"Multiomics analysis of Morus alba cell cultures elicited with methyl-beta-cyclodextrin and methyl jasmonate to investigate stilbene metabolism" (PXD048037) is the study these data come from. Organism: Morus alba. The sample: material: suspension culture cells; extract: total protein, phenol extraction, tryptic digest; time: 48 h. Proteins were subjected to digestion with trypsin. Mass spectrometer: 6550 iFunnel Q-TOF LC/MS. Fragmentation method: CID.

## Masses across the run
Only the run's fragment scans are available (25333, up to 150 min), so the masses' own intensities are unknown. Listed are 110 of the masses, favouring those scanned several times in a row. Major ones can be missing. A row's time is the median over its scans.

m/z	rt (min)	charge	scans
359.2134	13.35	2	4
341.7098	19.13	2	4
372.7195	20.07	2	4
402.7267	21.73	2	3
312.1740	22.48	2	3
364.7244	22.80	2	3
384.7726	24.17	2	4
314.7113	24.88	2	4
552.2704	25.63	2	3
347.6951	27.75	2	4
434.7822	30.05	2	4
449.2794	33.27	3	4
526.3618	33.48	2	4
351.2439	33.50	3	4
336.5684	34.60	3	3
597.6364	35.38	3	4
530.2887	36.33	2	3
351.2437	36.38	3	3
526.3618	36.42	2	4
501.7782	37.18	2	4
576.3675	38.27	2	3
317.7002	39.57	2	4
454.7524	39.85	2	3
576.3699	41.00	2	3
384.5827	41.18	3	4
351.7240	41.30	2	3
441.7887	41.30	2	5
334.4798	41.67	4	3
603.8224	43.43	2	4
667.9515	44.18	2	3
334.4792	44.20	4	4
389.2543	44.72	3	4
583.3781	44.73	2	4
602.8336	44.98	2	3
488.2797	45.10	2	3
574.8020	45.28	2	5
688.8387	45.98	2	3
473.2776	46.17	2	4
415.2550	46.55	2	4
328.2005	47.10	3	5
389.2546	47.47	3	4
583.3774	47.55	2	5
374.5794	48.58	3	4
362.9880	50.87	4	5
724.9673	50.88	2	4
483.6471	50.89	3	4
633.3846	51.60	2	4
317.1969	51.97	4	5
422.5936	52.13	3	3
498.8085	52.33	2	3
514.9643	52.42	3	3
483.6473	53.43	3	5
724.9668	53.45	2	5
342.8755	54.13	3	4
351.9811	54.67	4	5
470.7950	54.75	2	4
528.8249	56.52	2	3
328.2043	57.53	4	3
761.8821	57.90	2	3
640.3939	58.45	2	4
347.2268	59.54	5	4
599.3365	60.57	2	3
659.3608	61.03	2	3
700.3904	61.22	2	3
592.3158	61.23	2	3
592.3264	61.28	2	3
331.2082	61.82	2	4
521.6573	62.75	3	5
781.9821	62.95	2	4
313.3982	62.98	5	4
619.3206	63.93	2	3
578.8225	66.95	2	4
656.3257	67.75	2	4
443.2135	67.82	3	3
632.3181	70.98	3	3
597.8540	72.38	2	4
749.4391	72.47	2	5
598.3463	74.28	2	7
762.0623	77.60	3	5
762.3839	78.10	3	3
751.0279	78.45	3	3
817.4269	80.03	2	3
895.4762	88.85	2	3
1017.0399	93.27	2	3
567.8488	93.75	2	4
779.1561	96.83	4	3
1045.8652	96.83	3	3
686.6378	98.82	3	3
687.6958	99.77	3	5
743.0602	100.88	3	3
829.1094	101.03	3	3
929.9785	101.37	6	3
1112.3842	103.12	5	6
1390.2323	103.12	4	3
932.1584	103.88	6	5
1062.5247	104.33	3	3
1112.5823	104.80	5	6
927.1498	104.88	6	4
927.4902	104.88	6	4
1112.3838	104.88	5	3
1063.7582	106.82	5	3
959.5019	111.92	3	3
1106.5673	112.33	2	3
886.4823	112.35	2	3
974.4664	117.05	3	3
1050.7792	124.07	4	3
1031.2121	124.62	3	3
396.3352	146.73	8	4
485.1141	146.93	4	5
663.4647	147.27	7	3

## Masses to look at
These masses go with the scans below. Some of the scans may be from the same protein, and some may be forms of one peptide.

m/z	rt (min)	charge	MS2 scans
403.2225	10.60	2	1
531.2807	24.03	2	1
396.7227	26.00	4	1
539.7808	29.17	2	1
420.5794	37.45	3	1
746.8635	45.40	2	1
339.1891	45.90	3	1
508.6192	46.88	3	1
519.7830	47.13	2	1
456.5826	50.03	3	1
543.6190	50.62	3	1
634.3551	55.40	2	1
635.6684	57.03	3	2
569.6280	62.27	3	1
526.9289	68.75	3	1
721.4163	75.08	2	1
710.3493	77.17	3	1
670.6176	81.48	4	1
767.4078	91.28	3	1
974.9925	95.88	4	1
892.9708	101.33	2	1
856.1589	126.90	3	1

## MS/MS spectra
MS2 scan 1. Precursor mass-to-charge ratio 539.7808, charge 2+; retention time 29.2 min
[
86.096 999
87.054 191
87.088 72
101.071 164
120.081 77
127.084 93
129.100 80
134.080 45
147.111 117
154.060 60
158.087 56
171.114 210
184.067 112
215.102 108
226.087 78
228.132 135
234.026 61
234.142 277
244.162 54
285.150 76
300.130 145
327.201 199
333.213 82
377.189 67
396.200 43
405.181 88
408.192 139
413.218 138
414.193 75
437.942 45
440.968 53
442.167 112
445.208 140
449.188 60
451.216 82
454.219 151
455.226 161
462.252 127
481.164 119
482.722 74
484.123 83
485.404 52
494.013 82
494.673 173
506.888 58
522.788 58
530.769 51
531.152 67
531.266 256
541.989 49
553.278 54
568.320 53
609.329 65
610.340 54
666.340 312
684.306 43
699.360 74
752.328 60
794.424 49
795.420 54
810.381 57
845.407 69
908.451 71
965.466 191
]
Top hit: LGNQGFEVSK (secure, 99%)
Peak assignments: y1 147.11, y2 234.14, y3 333.21, y4 462.25, y5 609.33, y6 666.34, y8 908.45, y9 965.47, b2 171.11, b4 413.22, b8 845.41, y1-H2O 129.10, precursor-H2O++ 530.77, precursor-NH3++ 531.27, int. GNQ 300.13, immonium L/I 86.10, immonium N 87.05, immonium Q 101.07, immonium F 120.08

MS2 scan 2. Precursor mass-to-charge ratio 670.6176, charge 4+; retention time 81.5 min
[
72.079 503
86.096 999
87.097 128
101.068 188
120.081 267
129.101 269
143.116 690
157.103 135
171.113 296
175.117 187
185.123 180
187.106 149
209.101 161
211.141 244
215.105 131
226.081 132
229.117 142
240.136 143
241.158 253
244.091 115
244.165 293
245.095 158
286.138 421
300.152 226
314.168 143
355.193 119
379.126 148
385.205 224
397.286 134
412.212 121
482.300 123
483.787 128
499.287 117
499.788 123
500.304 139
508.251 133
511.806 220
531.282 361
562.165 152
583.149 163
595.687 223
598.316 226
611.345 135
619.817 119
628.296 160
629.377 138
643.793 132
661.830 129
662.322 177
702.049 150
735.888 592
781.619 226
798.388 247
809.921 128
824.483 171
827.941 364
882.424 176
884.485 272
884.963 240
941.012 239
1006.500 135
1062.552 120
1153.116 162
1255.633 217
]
Top hit: AVDVVANELIAISKPGEVDQVQLDR with an M+1 precursor (probable, 90%)
Peak assignments: y1 175.12, y4 531.28, y11 1255.63, y13++ 735.89, y15++ 827.94, y16++ 884.49, y17++ 941.01, y19++ 1062.55, b2 171.11, b3 286.14, b4 385.21, b8 798.39, a2 143.12, int. NE-H2O 226.08, int. EV 229.12, int. NE 244.09, int. VDV 314.17, immonium V 72.08, immonium L/I 86.10

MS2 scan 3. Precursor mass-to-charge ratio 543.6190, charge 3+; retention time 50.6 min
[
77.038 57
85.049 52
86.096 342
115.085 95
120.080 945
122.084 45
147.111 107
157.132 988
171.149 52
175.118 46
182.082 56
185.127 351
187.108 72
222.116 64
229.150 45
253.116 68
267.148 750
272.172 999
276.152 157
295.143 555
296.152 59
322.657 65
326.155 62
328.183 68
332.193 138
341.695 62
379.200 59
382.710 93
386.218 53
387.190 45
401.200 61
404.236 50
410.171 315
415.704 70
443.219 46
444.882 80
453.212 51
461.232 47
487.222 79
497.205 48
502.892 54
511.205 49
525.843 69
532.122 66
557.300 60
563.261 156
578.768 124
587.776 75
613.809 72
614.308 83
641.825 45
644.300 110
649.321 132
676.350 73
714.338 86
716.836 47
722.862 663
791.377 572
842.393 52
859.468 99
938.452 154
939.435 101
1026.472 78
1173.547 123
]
Top hit: AIFALRDPTQEDPR (secure, 99%)
Peak assignments: y1 175.12, y2 272.17, y3 387.19, y5 644.30, y5++ 322.66, y7 842.39, y10++ 613.81, y11++ 649.32, y12++ 722.86, b2 185.13, b3 332.19, b10++ 557.30, y8-H2O 939.44, y12-NH3++ 714.34, a2 157.13, immonium L/I 86.10, immonium F 120.08, y10++ iso1 614.31

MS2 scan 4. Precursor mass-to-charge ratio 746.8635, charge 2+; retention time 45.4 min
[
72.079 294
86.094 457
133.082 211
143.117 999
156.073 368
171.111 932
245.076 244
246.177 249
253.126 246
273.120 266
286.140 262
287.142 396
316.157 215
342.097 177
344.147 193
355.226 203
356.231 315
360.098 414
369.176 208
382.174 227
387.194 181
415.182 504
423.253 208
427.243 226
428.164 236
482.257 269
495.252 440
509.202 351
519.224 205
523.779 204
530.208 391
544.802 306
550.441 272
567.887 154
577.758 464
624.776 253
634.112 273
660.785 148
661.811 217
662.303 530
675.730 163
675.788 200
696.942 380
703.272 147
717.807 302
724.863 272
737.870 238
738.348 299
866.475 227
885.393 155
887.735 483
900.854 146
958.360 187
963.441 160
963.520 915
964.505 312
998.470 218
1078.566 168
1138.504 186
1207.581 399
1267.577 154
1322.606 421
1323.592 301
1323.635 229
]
Top hit: AVDEDPSNELYLK (secure, 99%)
Peak assignments: y3 423.25, y7 866.48, y8 963.52, y8++ 482.26, y10 1207.58, y11 1322.61, y11++ 661.81, b2 171.11, b3 286.14, b4 415.18, b5 530.21, a2 143.12, precursor-H2O++ 737.87, precursor-NH3++ 738.35, int. VDE 344.15, immonium V 72.08, immonium L/I 86.09

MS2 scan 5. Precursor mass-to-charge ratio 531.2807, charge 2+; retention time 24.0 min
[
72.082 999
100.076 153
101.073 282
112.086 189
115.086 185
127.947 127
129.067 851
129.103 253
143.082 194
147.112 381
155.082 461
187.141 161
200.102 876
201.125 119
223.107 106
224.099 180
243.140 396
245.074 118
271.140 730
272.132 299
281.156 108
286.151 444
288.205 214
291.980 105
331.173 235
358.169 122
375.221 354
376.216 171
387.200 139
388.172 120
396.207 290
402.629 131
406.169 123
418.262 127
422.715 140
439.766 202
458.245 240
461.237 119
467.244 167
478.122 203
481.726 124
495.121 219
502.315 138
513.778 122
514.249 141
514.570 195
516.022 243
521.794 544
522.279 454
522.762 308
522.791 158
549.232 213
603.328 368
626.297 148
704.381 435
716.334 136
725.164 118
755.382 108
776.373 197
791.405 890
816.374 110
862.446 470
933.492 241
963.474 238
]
Top hit: GAAASTIDEVK (secure, 99%)
Peak assignments: y1 147.11, y3 375.22, y5 603.33, y6 704.38, y7 791.41, y7++ 396.21, y8 862.45, y9 933.49, y9++ 467.24, b2 129.07, b3 200.10, b4 271.14, b5 358.17, b9 816.37, y1-H2O 129.10, y7-H2O++ 387.20, y8-H2O++ 422.72, y9-H2O++ 458.25, a2 101.07, precursor-H2O++ 522.28, precursor-NH3++ 522.76, int. AA-CO 115.09, int. AA 143.08, int. DE 245.07, immonium V 72.08

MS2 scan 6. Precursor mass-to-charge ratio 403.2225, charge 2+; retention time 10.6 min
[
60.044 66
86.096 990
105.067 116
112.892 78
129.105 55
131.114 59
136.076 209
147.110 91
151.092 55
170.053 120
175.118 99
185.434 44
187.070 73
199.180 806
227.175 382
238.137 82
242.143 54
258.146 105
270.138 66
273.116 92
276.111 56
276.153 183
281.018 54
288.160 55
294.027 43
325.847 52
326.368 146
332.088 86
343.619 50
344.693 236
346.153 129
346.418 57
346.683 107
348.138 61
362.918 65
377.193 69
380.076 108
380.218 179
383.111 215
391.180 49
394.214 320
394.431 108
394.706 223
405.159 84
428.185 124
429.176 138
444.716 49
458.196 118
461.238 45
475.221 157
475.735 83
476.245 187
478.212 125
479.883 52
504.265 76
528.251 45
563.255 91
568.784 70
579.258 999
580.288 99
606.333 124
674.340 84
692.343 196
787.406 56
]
Top hit: ILTSDEK (probable, 90%)
Peak assignments: y1 147.11, y2 276.15, y3 391.18, y4 478.21, y5 579.26, y6 692.34, b2 227.18, y2-H2O 258.15, y6-H2O 674.34, a2 199.18, precursor-H2O++ 394.21, precursor-NH3++ 394.71, immonium S 60.04, immonium L/I 86.10

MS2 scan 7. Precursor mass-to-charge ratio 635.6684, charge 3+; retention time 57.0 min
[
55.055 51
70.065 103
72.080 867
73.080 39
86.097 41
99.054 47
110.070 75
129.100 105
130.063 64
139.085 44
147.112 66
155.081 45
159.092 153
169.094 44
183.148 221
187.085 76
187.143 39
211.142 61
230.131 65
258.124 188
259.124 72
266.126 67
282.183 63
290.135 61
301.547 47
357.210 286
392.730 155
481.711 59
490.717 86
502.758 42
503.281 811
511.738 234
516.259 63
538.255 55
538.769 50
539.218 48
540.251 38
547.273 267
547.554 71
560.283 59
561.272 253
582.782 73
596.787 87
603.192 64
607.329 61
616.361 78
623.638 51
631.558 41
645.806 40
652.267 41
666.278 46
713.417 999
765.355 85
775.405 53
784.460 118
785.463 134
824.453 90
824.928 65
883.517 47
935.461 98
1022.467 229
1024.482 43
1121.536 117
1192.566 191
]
Top hit: AWVLHQGDDVAPIPGTTK (probable, 90%)
Peak assignments: y1 147.11, y5 503.28, y6 616.36, y7 713.42, y7++ 357.21, y8 784.46, y8++ 392.73, y9 883.52, y16++ 824.45, b2 258.12, b5 607.33, b9 1022.47, b9++ 511.74, b10 1121.54, b10++ 561.27, b11 1192.57, b11++ 596.79, a2 230.13, int. PG 155.08, int. PI-CO 183.15, int. PI 211.14, int. HQ 266.13, immonium P 70.07, immonium V 72.08, immonium L/I 86.10, immonium H 110.07, immonium W 159.09

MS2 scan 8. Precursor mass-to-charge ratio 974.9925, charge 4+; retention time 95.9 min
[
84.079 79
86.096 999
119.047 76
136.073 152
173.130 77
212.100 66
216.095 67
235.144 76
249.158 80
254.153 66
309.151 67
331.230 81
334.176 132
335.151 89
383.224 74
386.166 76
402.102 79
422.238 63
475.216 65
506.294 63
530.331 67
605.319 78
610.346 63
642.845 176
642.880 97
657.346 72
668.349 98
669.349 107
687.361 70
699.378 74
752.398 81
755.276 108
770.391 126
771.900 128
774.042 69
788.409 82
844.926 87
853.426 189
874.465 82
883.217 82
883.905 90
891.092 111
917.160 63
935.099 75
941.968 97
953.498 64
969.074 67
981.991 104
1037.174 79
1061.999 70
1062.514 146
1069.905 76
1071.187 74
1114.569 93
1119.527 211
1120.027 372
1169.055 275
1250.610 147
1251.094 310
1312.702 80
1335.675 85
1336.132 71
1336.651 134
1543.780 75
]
Top hit: IASQTSVTPAASIGLYVDC(+57.02)GSIYETPVSFGASHLLER (probable, 90%)
Peak assignments: y4 530.33, y12 1312.70, y14++ 771.90, y15++ 853.43, y17++ 953.50, y18++ 981.99, y19++ 1062.00, y20++ 1119.53, y21++ 1169.06, y22++ 1250.61, y29+++ 1037.17, b7 687.36, b8 788.41, b12 1114.57, y15-NH3++ 844.93, b3-H2O 254.15, b7-H2O 669.35, b8-H2O 770.39, b16-NH3 1543.78, int. SQ 216.10, int. GLY 334.18, immonium L/I 86.10, immonium Y 136.07, y20++ iso1 1120.03

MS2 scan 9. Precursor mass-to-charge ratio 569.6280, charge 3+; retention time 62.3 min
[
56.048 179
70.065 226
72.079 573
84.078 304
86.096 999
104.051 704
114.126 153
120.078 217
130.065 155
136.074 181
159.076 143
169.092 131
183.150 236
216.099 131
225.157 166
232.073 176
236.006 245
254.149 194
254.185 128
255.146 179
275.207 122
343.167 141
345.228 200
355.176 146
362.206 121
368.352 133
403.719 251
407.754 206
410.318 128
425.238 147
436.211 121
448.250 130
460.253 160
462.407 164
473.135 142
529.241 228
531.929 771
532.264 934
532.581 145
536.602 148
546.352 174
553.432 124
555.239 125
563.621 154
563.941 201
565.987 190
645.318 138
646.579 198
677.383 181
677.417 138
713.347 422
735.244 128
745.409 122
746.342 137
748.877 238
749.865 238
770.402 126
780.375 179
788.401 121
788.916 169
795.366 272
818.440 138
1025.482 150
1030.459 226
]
Top hit: LPSAC(+57.02)VGDMVMATVKK (probable, 90%)
Peak assignments: y2 275.21, y5 546.35, y14++ 748.88, y15+++ 531.93, b5 529.24, b10 1030.46, y15-H2O++ 788.40, a2 183.15, precursor-H2O+++ 563.62, precursor-NH3+++ 563.94, immonium P 70.07, immonium V 72.08, immonium L/I 86.10, immonium M 104.05, y15+++ iso1 532.26

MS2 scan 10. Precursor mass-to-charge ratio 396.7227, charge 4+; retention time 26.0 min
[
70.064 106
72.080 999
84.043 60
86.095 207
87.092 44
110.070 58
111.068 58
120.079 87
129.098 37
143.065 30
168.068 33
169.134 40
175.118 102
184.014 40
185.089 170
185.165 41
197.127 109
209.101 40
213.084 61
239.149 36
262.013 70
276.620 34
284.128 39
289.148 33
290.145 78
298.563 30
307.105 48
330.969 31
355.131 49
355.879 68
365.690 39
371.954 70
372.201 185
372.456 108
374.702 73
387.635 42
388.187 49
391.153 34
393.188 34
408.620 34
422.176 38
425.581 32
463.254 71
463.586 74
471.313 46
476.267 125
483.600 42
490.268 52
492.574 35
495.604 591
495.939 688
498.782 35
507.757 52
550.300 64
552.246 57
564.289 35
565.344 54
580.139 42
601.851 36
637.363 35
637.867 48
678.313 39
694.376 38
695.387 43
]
Top hit: VPDAHIITEHPAKR (favoured, 75%)
Peak assignments: y1 175.12, y4 471.31, y8++ 476.27, y12++ 694.38, y12+++ 463.25, y13+++ 495.60, y13++++ 371.95, b2 197.13, a2 169.13, immonium P 70.06, immonium V 72.08, immonium E-H2O 84.04, immonium L/I 86.10, immonium H 110.07, y12+++ iso1 463.59, y13+++ iso1 495.94

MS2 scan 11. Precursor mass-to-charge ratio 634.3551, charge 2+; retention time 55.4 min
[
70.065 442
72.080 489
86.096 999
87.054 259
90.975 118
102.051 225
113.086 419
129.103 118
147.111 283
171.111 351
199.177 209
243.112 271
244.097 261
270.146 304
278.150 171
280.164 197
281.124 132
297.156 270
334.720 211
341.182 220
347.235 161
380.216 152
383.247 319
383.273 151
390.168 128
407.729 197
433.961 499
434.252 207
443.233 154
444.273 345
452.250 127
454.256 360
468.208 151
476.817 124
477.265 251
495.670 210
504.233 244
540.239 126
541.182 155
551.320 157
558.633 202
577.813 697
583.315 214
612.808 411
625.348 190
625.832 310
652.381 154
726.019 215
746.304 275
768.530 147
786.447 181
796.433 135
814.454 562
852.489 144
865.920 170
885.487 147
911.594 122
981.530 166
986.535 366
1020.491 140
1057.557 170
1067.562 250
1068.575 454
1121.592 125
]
Top hit: IPATAPC(+57.02)IPSIK (secure, 99%)
Peak assignments: y1 147.11, y3 347.24, y4 444.27, y7 814.45, y7++ 407.73, y8 885.49, y9 986.54, y10 1057.56, y11++ 577.81, b6 551.32, b11 1121.59, y1-H2O 129.10, y7-H2O 796.43, precursor-H2O++ 625.35, precursor-NH3++ 625.83, int. PAT 270.15, int. PATA 341.18, immonium P 70.07, immonium L/I 86.10

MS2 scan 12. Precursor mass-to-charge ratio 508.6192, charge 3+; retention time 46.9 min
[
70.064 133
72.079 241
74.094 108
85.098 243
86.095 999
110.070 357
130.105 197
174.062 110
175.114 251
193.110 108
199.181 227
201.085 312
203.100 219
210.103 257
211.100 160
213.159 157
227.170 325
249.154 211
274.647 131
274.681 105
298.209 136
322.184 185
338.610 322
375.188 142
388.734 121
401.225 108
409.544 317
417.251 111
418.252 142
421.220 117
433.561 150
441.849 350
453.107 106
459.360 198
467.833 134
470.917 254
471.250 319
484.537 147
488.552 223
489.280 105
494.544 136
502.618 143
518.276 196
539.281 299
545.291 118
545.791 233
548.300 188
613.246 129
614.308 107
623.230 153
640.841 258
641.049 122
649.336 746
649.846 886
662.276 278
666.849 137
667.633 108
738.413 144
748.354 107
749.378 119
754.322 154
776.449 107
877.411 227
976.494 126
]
Top hit: LLAHLVEAEMNKR (secure, 99%)
Peak assignments: y3 417.25, y4 548.30, y4++ 274.65, y7 877.41, y8 976.49, y9++ 545.29, y10+++ 409.54, y11++ 649.34, y12+++ 470.92, b3 298.21, b5++ 274.68, b7++ 388.73, b12-NH3++ 666.85, a2 199.18, precursor-H2O+++ 502.62, int. LAH 322.18, immonium V 72.08, immonium L/I 86.10, immonium H 110.07, y12+++ iso1 471.25

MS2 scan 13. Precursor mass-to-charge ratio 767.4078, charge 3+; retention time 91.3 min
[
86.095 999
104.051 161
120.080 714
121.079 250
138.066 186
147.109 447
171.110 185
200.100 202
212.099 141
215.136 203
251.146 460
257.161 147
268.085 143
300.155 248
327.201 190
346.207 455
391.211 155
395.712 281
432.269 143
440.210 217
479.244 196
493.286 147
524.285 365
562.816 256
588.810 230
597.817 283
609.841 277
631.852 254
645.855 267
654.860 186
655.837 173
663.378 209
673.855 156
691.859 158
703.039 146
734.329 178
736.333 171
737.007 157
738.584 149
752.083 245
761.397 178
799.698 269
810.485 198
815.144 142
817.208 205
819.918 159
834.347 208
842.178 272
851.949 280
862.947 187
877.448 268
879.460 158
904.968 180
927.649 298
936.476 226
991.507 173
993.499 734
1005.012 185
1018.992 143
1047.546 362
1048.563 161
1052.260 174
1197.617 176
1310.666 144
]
Top hit: LHNPNSTLLGFLGGSEGLFAQK (secure, 99%)
Peak assignments: y1 147.11, y3 346.21, y4 493.29, y6 663.38, y8 879.46, y9 936.48, y10 993.50, y13 1310.67, y13++ 655.84, y17++ 862.95, b2 251.15, b8 877.45, b10 1047.55, b10++ 524.29, b11++ 597.82, y2-H2O 257.16, b11-H2O++ 588.81, b12-NH3++ 645.86, b13-H2O++ 673.86, b20-NH3++ 1005.01, precursor-H2O+++ 761.40, int. LG 171.11, int. AQ 200.10, int. TL 215.14, int. EGL 300.16, immonium L/I 86.10, immonium F 120.08

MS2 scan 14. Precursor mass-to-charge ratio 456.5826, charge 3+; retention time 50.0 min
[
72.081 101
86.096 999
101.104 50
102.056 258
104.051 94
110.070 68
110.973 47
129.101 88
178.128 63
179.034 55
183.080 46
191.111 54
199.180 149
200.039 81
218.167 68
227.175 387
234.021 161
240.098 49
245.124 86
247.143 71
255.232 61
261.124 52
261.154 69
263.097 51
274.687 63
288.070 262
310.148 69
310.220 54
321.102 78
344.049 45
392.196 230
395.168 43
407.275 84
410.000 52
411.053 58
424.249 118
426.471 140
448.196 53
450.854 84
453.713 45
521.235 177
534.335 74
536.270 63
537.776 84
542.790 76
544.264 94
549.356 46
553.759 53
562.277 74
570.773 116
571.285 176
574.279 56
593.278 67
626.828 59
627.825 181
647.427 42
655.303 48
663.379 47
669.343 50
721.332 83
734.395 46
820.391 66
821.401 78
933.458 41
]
Compared with scan 12, the neutral mass is about 156.11 Da lighter. Shifted by that mass, divided by the ion's charge: that scan's y4 to 392.20 (y3 here), y8 to 820.39 (y7 here), y11++ to 571.29 (y10++ here).
Top hit: LLAHLVEAEMNK (secure, 99%)
Peak assignments: y2 261.15, y3 392.20, y4 521.24, y4++ 261.12, y6 721.33, y7 820.39, y8 933.46, y10++ 571.29, y11++ 627.83, b2 227.18, b6 647.43, b8++ 424.25, y1-H2O 129.10, y10-H2O++ 562.28, a2 199.18, immonium V 72.08, immonium L/I 86.10, immonium E 102.06, immonium M 104.05, immonium H 110.07

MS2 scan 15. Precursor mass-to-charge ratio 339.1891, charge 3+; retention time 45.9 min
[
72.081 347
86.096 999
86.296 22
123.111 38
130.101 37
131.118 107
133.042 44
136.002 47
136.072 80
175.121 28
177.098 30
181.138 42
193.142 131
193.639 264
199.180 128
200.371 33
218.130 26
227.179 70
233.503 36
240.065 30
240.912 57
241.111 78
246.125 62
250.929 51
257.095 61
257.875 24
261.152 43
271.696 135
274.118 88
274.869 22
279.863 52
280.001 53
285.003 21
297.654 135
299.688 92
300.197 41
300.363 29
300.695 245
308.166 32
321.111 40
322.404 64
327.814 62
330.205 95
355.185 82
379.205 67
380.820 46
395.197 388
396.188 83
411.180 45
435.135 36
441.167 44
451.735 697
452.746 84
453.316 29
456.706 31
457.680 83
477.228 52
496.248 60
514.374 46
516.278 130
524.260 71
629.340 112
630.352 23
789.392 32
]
Top hit: ILC(+57.02)LHGFR (probable, 95%)
Peak assignments: y1 175.12, y3 379.21, y5 629.34, y6 789.39, y6++ 395.20, y7++ 451.74, b2 227.18, a2 199.18, int. C(+57.02)LH 411.18, immonium L/I 86.10

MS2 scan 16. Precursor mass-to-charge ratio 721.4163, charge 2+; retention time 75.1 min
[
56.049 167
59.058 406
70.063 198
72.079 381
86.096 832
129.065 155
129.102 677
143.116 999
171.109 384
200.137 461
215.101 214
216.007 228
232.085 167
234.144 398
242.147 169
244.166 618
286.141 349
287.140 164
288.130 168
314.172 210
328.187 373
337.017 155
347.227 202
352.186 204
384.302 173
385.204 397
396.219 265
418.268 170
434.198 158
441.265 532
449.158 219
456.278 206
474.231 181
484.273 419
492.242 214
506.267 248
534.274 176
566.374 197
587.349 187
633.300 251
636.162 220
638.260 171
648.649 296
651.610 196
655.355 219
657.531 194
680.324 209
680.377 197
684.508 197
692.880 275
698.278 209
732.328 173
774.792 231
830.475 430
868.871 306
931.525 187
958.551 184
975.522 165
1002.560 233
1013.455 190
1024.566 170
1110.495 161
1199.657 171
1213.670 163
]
Top hit: AVDVVANELIAISK (favoured, 75%)
Peak assignments: y2 234.14, y3 347.23, y4 418.27, y9 958.55, b3 286.14, b4 385.20, b5 484.27, b10 1024.57, y1-H2O 129.10, a2 143.12, a5 456.28, int. VDV 314.17, immonium V 72.08, immonium L/I 86.10

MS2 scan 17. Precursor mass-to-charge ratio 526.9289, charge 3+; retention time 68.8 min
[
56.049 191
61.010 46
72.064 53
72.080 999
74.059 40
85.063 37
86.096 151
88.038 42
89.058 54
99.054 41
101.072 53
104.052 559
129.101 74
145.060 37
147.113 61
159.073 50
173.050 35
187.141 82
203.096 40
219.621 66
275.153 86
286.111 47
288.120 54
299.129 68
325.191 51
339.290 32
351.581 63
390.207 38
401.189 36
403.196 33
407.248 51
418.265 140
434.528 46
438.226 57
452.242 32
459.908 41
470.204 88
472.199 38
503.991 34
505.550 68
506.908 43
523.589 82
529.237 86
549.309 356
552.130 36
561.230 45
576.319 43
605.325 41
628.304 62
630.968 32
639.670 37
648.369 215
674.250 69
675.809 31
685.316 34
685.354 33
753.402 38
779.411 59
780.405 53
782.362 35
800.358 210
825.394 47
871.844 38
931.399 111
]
Relative to scan 9, this peptide measures about 128.10 Da lighter. Shared peaks include scan 9's b5. Shifted by that mass: that scan's y2 to 147.11 (y1 here), y5 to 418.27 (y4 here).
Top hit: LPSAC(+57.02)VGDMVMATVK (secure, 99%)
Peak assignments: y1 147.11, y1++ 74.06, y4 418.27, y5 549.31, y5++ 275.15, y6 648.37, y7 779.41, y7++ 390.21, b5 529.24, b6 628.30, b7 685.32, b8 800.36, b9 931.40, y1-H2O 129.10, y13-H2O++ 675.81, b8-H2O 782.36, int. VMAT 403.20, immonium V 72.08, immonium L/I 86.10, immonium D 88.04, immonium M 104.05

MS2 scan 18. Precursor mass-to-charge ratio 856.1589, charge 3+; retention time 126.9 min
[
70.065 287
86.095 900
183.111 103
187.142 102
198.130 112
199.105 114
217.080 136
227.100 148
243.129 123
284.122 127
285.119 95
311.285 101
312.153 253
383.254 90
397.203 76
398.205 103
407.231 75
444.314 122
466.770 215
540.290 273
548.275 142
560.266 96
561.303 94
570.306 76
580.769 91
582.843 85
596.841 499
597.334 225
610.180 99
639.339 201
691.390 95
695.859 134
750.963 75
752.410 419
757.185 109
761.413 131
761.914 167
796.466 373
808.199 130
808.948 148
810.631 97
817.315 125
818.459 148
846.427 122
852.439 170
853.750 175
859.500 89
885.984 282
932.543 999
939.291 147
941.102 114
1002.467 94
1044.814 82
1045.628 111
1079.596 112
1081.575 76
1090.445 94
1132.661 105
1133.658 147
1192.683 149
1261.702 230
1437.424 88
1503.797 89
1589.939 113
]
Top hit: YHGVILLPEGLIESIPEVYALLK (secure, 99%)
Peak assignments: y3++ 187.14, y4 444.31, y8 932.54, y8++ 466.77, y9 1045.63, y10 1132.66, y11 1261.70, y16++ 885.98, y21++ 1133.66, b5 570.31, b7 796.47, b10 1079.60, b10++ 540.29, b11 1192.68, b11++ 596.84, b14++ 761.41, y7-NH3 818.46, b14-H2O 1503.80, b14-H2O++ 752.41, b15-H2O++ 808.95, int. PE-CO 199.11, int. ES 217.08, int. PE 227.10, int. PEG 284.12, int. PEVYA 560.27, immonium P 70.07, immonium L/I 86.10, b14++ iso1 761.91

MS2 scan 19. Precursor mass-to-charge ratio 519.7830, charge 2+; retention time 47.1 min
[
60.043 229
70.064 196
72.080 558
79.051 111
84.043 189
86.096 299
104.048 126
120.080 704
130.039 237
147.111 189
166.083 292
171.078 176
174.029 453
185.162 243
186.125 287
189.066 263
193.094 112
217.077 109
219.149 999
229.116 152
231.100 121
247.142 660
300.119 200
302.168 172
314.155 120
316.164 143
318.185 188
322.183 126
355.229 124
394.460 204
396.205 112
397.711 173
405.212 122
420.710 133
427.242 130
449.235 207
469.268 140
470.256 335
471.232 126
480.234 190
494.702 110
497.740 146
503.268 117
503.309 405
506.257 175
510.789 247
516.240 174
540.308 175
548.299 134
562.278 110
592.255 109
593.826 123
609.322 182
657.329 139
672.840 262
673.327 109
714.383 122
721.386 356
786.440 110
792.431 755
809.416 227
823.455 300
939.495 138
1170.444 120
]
Top hit: VFASGKPVSF (secure, 98%)
Peak assignments: y4 449.24, y7 721.39, y8 792.43, y9 939.50, y9++ 470.26, b2 247.14, b3 318.19, b4 405.21, b8 786.44, a2 219.15, precursor-H2O++ 510.79, immonium P 70.06, immonium V 72.08, immonium F 120.08

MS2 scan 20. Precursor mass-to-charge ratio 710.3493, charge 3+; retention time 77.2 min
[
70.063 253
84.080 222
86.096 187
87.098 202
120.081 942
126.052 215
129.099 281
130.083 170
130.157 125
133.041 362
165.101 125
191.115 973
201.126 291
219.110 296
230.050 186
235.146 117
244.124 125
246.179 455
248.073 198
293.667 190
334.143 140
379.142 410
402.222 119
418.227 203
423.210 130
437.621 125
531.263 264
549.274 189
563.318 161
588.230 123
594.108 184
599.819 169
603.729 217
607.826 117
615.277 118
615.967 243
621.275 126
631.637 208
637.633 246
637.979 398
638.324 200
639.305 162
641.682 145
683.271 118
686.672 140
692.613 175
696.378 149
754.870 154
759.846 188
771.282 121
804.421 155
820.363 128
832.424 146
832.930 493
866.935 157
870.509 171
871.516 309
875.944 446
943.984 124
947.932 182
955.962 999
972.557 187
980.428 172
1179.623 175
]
Top hit: AFC(+57.02)SGVDLTAAEDVFKGDVK (probable, 90%)
Peak assignments: y2 246.18, y4 418.23, y16++ 832.42, y17++ 875.94, y18++ 955.96, b2 219.11, b3 379.14, y1-NH3 130.08, y17-H2O++ 866.94, a2 191.12, immonium K-NH3 84.08, immonium L/I 86.10, immonium F 120.08, immonium C(cam) 133.04

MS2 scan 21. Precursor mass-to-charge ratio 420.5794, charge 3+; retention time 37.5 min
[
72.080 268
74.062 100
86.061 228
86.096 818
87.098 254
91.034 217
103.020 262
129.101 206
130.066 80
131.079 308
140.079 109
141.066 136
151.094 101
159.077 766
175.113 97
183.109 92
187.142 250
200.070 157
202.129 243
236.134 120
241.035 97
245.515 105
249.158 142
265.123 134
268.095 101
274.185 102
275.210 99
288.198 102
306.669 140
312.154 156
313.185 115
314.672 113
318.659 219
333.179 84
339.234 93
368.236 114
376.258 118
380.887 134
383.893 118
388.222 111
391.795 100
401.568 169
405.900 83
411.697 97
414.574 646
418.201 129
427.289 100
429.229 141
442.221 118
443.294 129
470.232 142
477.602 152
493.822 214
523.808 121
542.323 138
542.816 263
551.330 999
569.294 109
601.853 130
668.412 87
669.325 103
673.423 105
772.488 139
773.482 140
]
Top hit: GTDTIVLGVEKK (secure, 99%)
Peak assignments: y1++ 74.06, y2 275.21, y6 673.42, y7 772.49, y8++ 443.29, y9++ 493.82, y10++ 551.33, y11++ 601.85, b2 159.08, y1-H2O 129.10, y5-H2O 542.32, y10-NH3++ 542.82, b2-H2O 141.07, b5-H2O 470.23, b6-H2O 569.29, a2 131.08, precursor-H2O+++ 414.57, immonium V 72.08, immonium L/I 86.10

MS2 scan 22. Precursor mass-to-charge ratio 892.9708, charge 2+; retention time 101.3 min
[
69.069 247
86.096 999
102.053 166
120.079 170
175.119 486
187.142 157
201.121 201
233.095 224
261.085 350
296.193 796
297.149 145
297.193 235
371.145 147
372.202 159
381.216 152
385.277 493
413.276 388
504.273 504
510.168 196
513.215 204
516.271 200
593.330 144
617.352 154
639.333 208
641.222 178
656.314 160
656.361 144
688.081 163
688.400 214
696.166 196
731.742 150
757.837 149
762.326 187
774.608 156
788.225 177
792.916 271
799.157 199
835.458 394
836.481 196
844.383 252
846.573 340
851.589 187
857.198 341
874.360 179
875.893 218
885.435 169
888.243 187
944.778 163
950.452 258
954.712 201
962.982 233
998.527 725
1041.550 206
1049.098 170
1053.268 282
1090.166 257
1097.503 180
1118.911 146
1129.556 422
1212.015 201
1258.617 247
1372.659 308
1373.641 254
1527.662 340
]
Top hit: LSLVNEMYFAITLDR (secure, 99%)
Peak assignments: y1 175.12, y4 504.27, y5 617.35, y6 688.40, y7 835.46, y8 998.53, y9 1129.56, y10 1258.62, y11 1372.66, y13++ 792.92, b2 201.12, b4 413.28, b6 656.36, b8 950.45, b3-H2O 296.19, b6-NH3 639.33, int. MYFA 513.22, immonium L/I 86.10, immonium F 120.08

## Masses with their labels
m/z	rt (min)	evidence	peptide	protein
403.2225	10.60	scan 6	ILTSDEK	Succinate--CoA ligase [ADP-forming] subunit beta, mitochondrial (W9R0G6)
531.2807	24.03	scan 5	GAAASTIDEVK	Succinate--CoA ligase [ADP-forming] subunit beta, mitochondrial (W9R0G6)
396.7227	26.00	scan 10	VPDAHIITEHPAKR (uncertain)	PFP-ALPHA, if the peptide is right
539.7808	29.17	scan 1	LGNQGFEVSK	Putative aldo-keto reductase 1 (W9RQW4)
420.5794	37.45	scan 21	GTDTIVLGVEKK	Proteasome subunit alpha type (W9SKJ6)
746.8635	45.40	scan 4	AVDEDPSNELYLK	Mitochondrial import receptor subunit TOM20 (W9SL37)
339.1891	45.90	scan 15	ILC(+57.02)LHGFR	Serine hydrolase domain-containing protein (W9S7T3)
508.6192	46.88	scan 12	LLAHLVEAEMNKR	PFP-ALPHA
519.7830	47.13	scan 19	VFASGKPVSF	Glycine cleavage system P protein (W9RBP3)
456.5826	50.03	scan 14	LLAHLVEAEMNK	PFP-ALPHA
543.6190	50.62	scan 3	AIFALRDPTQEDPR	Succinate--CoA ligase [ADP-forming] subunit beta, mitochondrial (W9R0G6)
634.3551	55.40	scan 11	IPATAPC(+57.02)IPSIK	Uncharacterized protein (W9QU78)
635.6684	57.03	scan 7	AWVLHQGDDVAPIPGTTK	Putative aldo-keto reductase 1 (W9RQW4)
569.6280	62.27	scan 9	LPSAC(+57.02)VGDMVMATVKK	60S ribosomal protein L23 (W9QQ03)
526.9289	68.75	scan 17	LPSAC(+57.02)VGDMVMATVK	60S ribosomal protein L23 (W9QQ03)
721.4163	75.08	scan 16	AVDVVANELIAISK (uncertain)	a-MPP, if the peptide is right
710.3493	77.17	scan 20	AFC(+57.02)SGVDLTAAEDVFKGDVK	3-hydroxybutyryl-CoA dehydratase (W9SEF1)
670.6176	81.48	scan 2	AVDVVANELIAISKPGEVDQVQLDR with an M+1 precursor	a-MPP
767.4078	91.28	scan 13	LHNPNSTLLGFLGGSEGLFAQK	PFP-ALPHA
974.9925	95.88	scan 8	IASQTSVTPAASIGLYVDC(+57.02)GSIYETPVSFGASHLLER	a-MPP
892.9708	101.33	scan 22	LSLVNEMYFAITLDR	Succinate--CoA ligase [ADP-forming] subunit beta, mitochondrial (W9R0G6)
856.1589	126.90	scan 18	YHGVILLPEGLIESIPEVYALLK	PFP-ALPHA

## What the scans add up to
- Scans 1 and 7: 2 peptides of Putative aldo-keto reductase 1 (L484_024588, W9RQW4, Morus notabilis). These scans cover residues 13-22 and 271-288 of its 694 residues.
- Scans 2 and 8: 2 peptides of Complex III subunit II (a-MPP, Q948V5, Morus alba). These scans cover residues 85-121 and 395-419 of its 506 residues. Scan 16 may belong here too.
- Scans 3, 5, 6 and 22: 4 peptides of Succinate--CoA ligase [ADP-forming] subunit beta, mitochondrial (L484_005931, W9R0G6, Morus notabilis). These scans cover residues 49-59, 137-151, 263-276 and 339-345 of its 422 residues.
- Scans 9 and 17: 2 peptides of 60S ribosomal protein L23 (L484_005704, W9QQ03, Morus notabilis). These scans cover residues 52-67 of its 140 residues.
- Scans 12, 13, 14 and 18: 4 peptides of Pyrophosphate--fructose 6-phosphate 1-phosphotransferase subunit alpha (PFP-ALPHA, W9QWQ4, Morus notabilis). These scans cover residues 114-135, 332-354 and 412-424 of its 631 residues. Scan 10 may belong here too.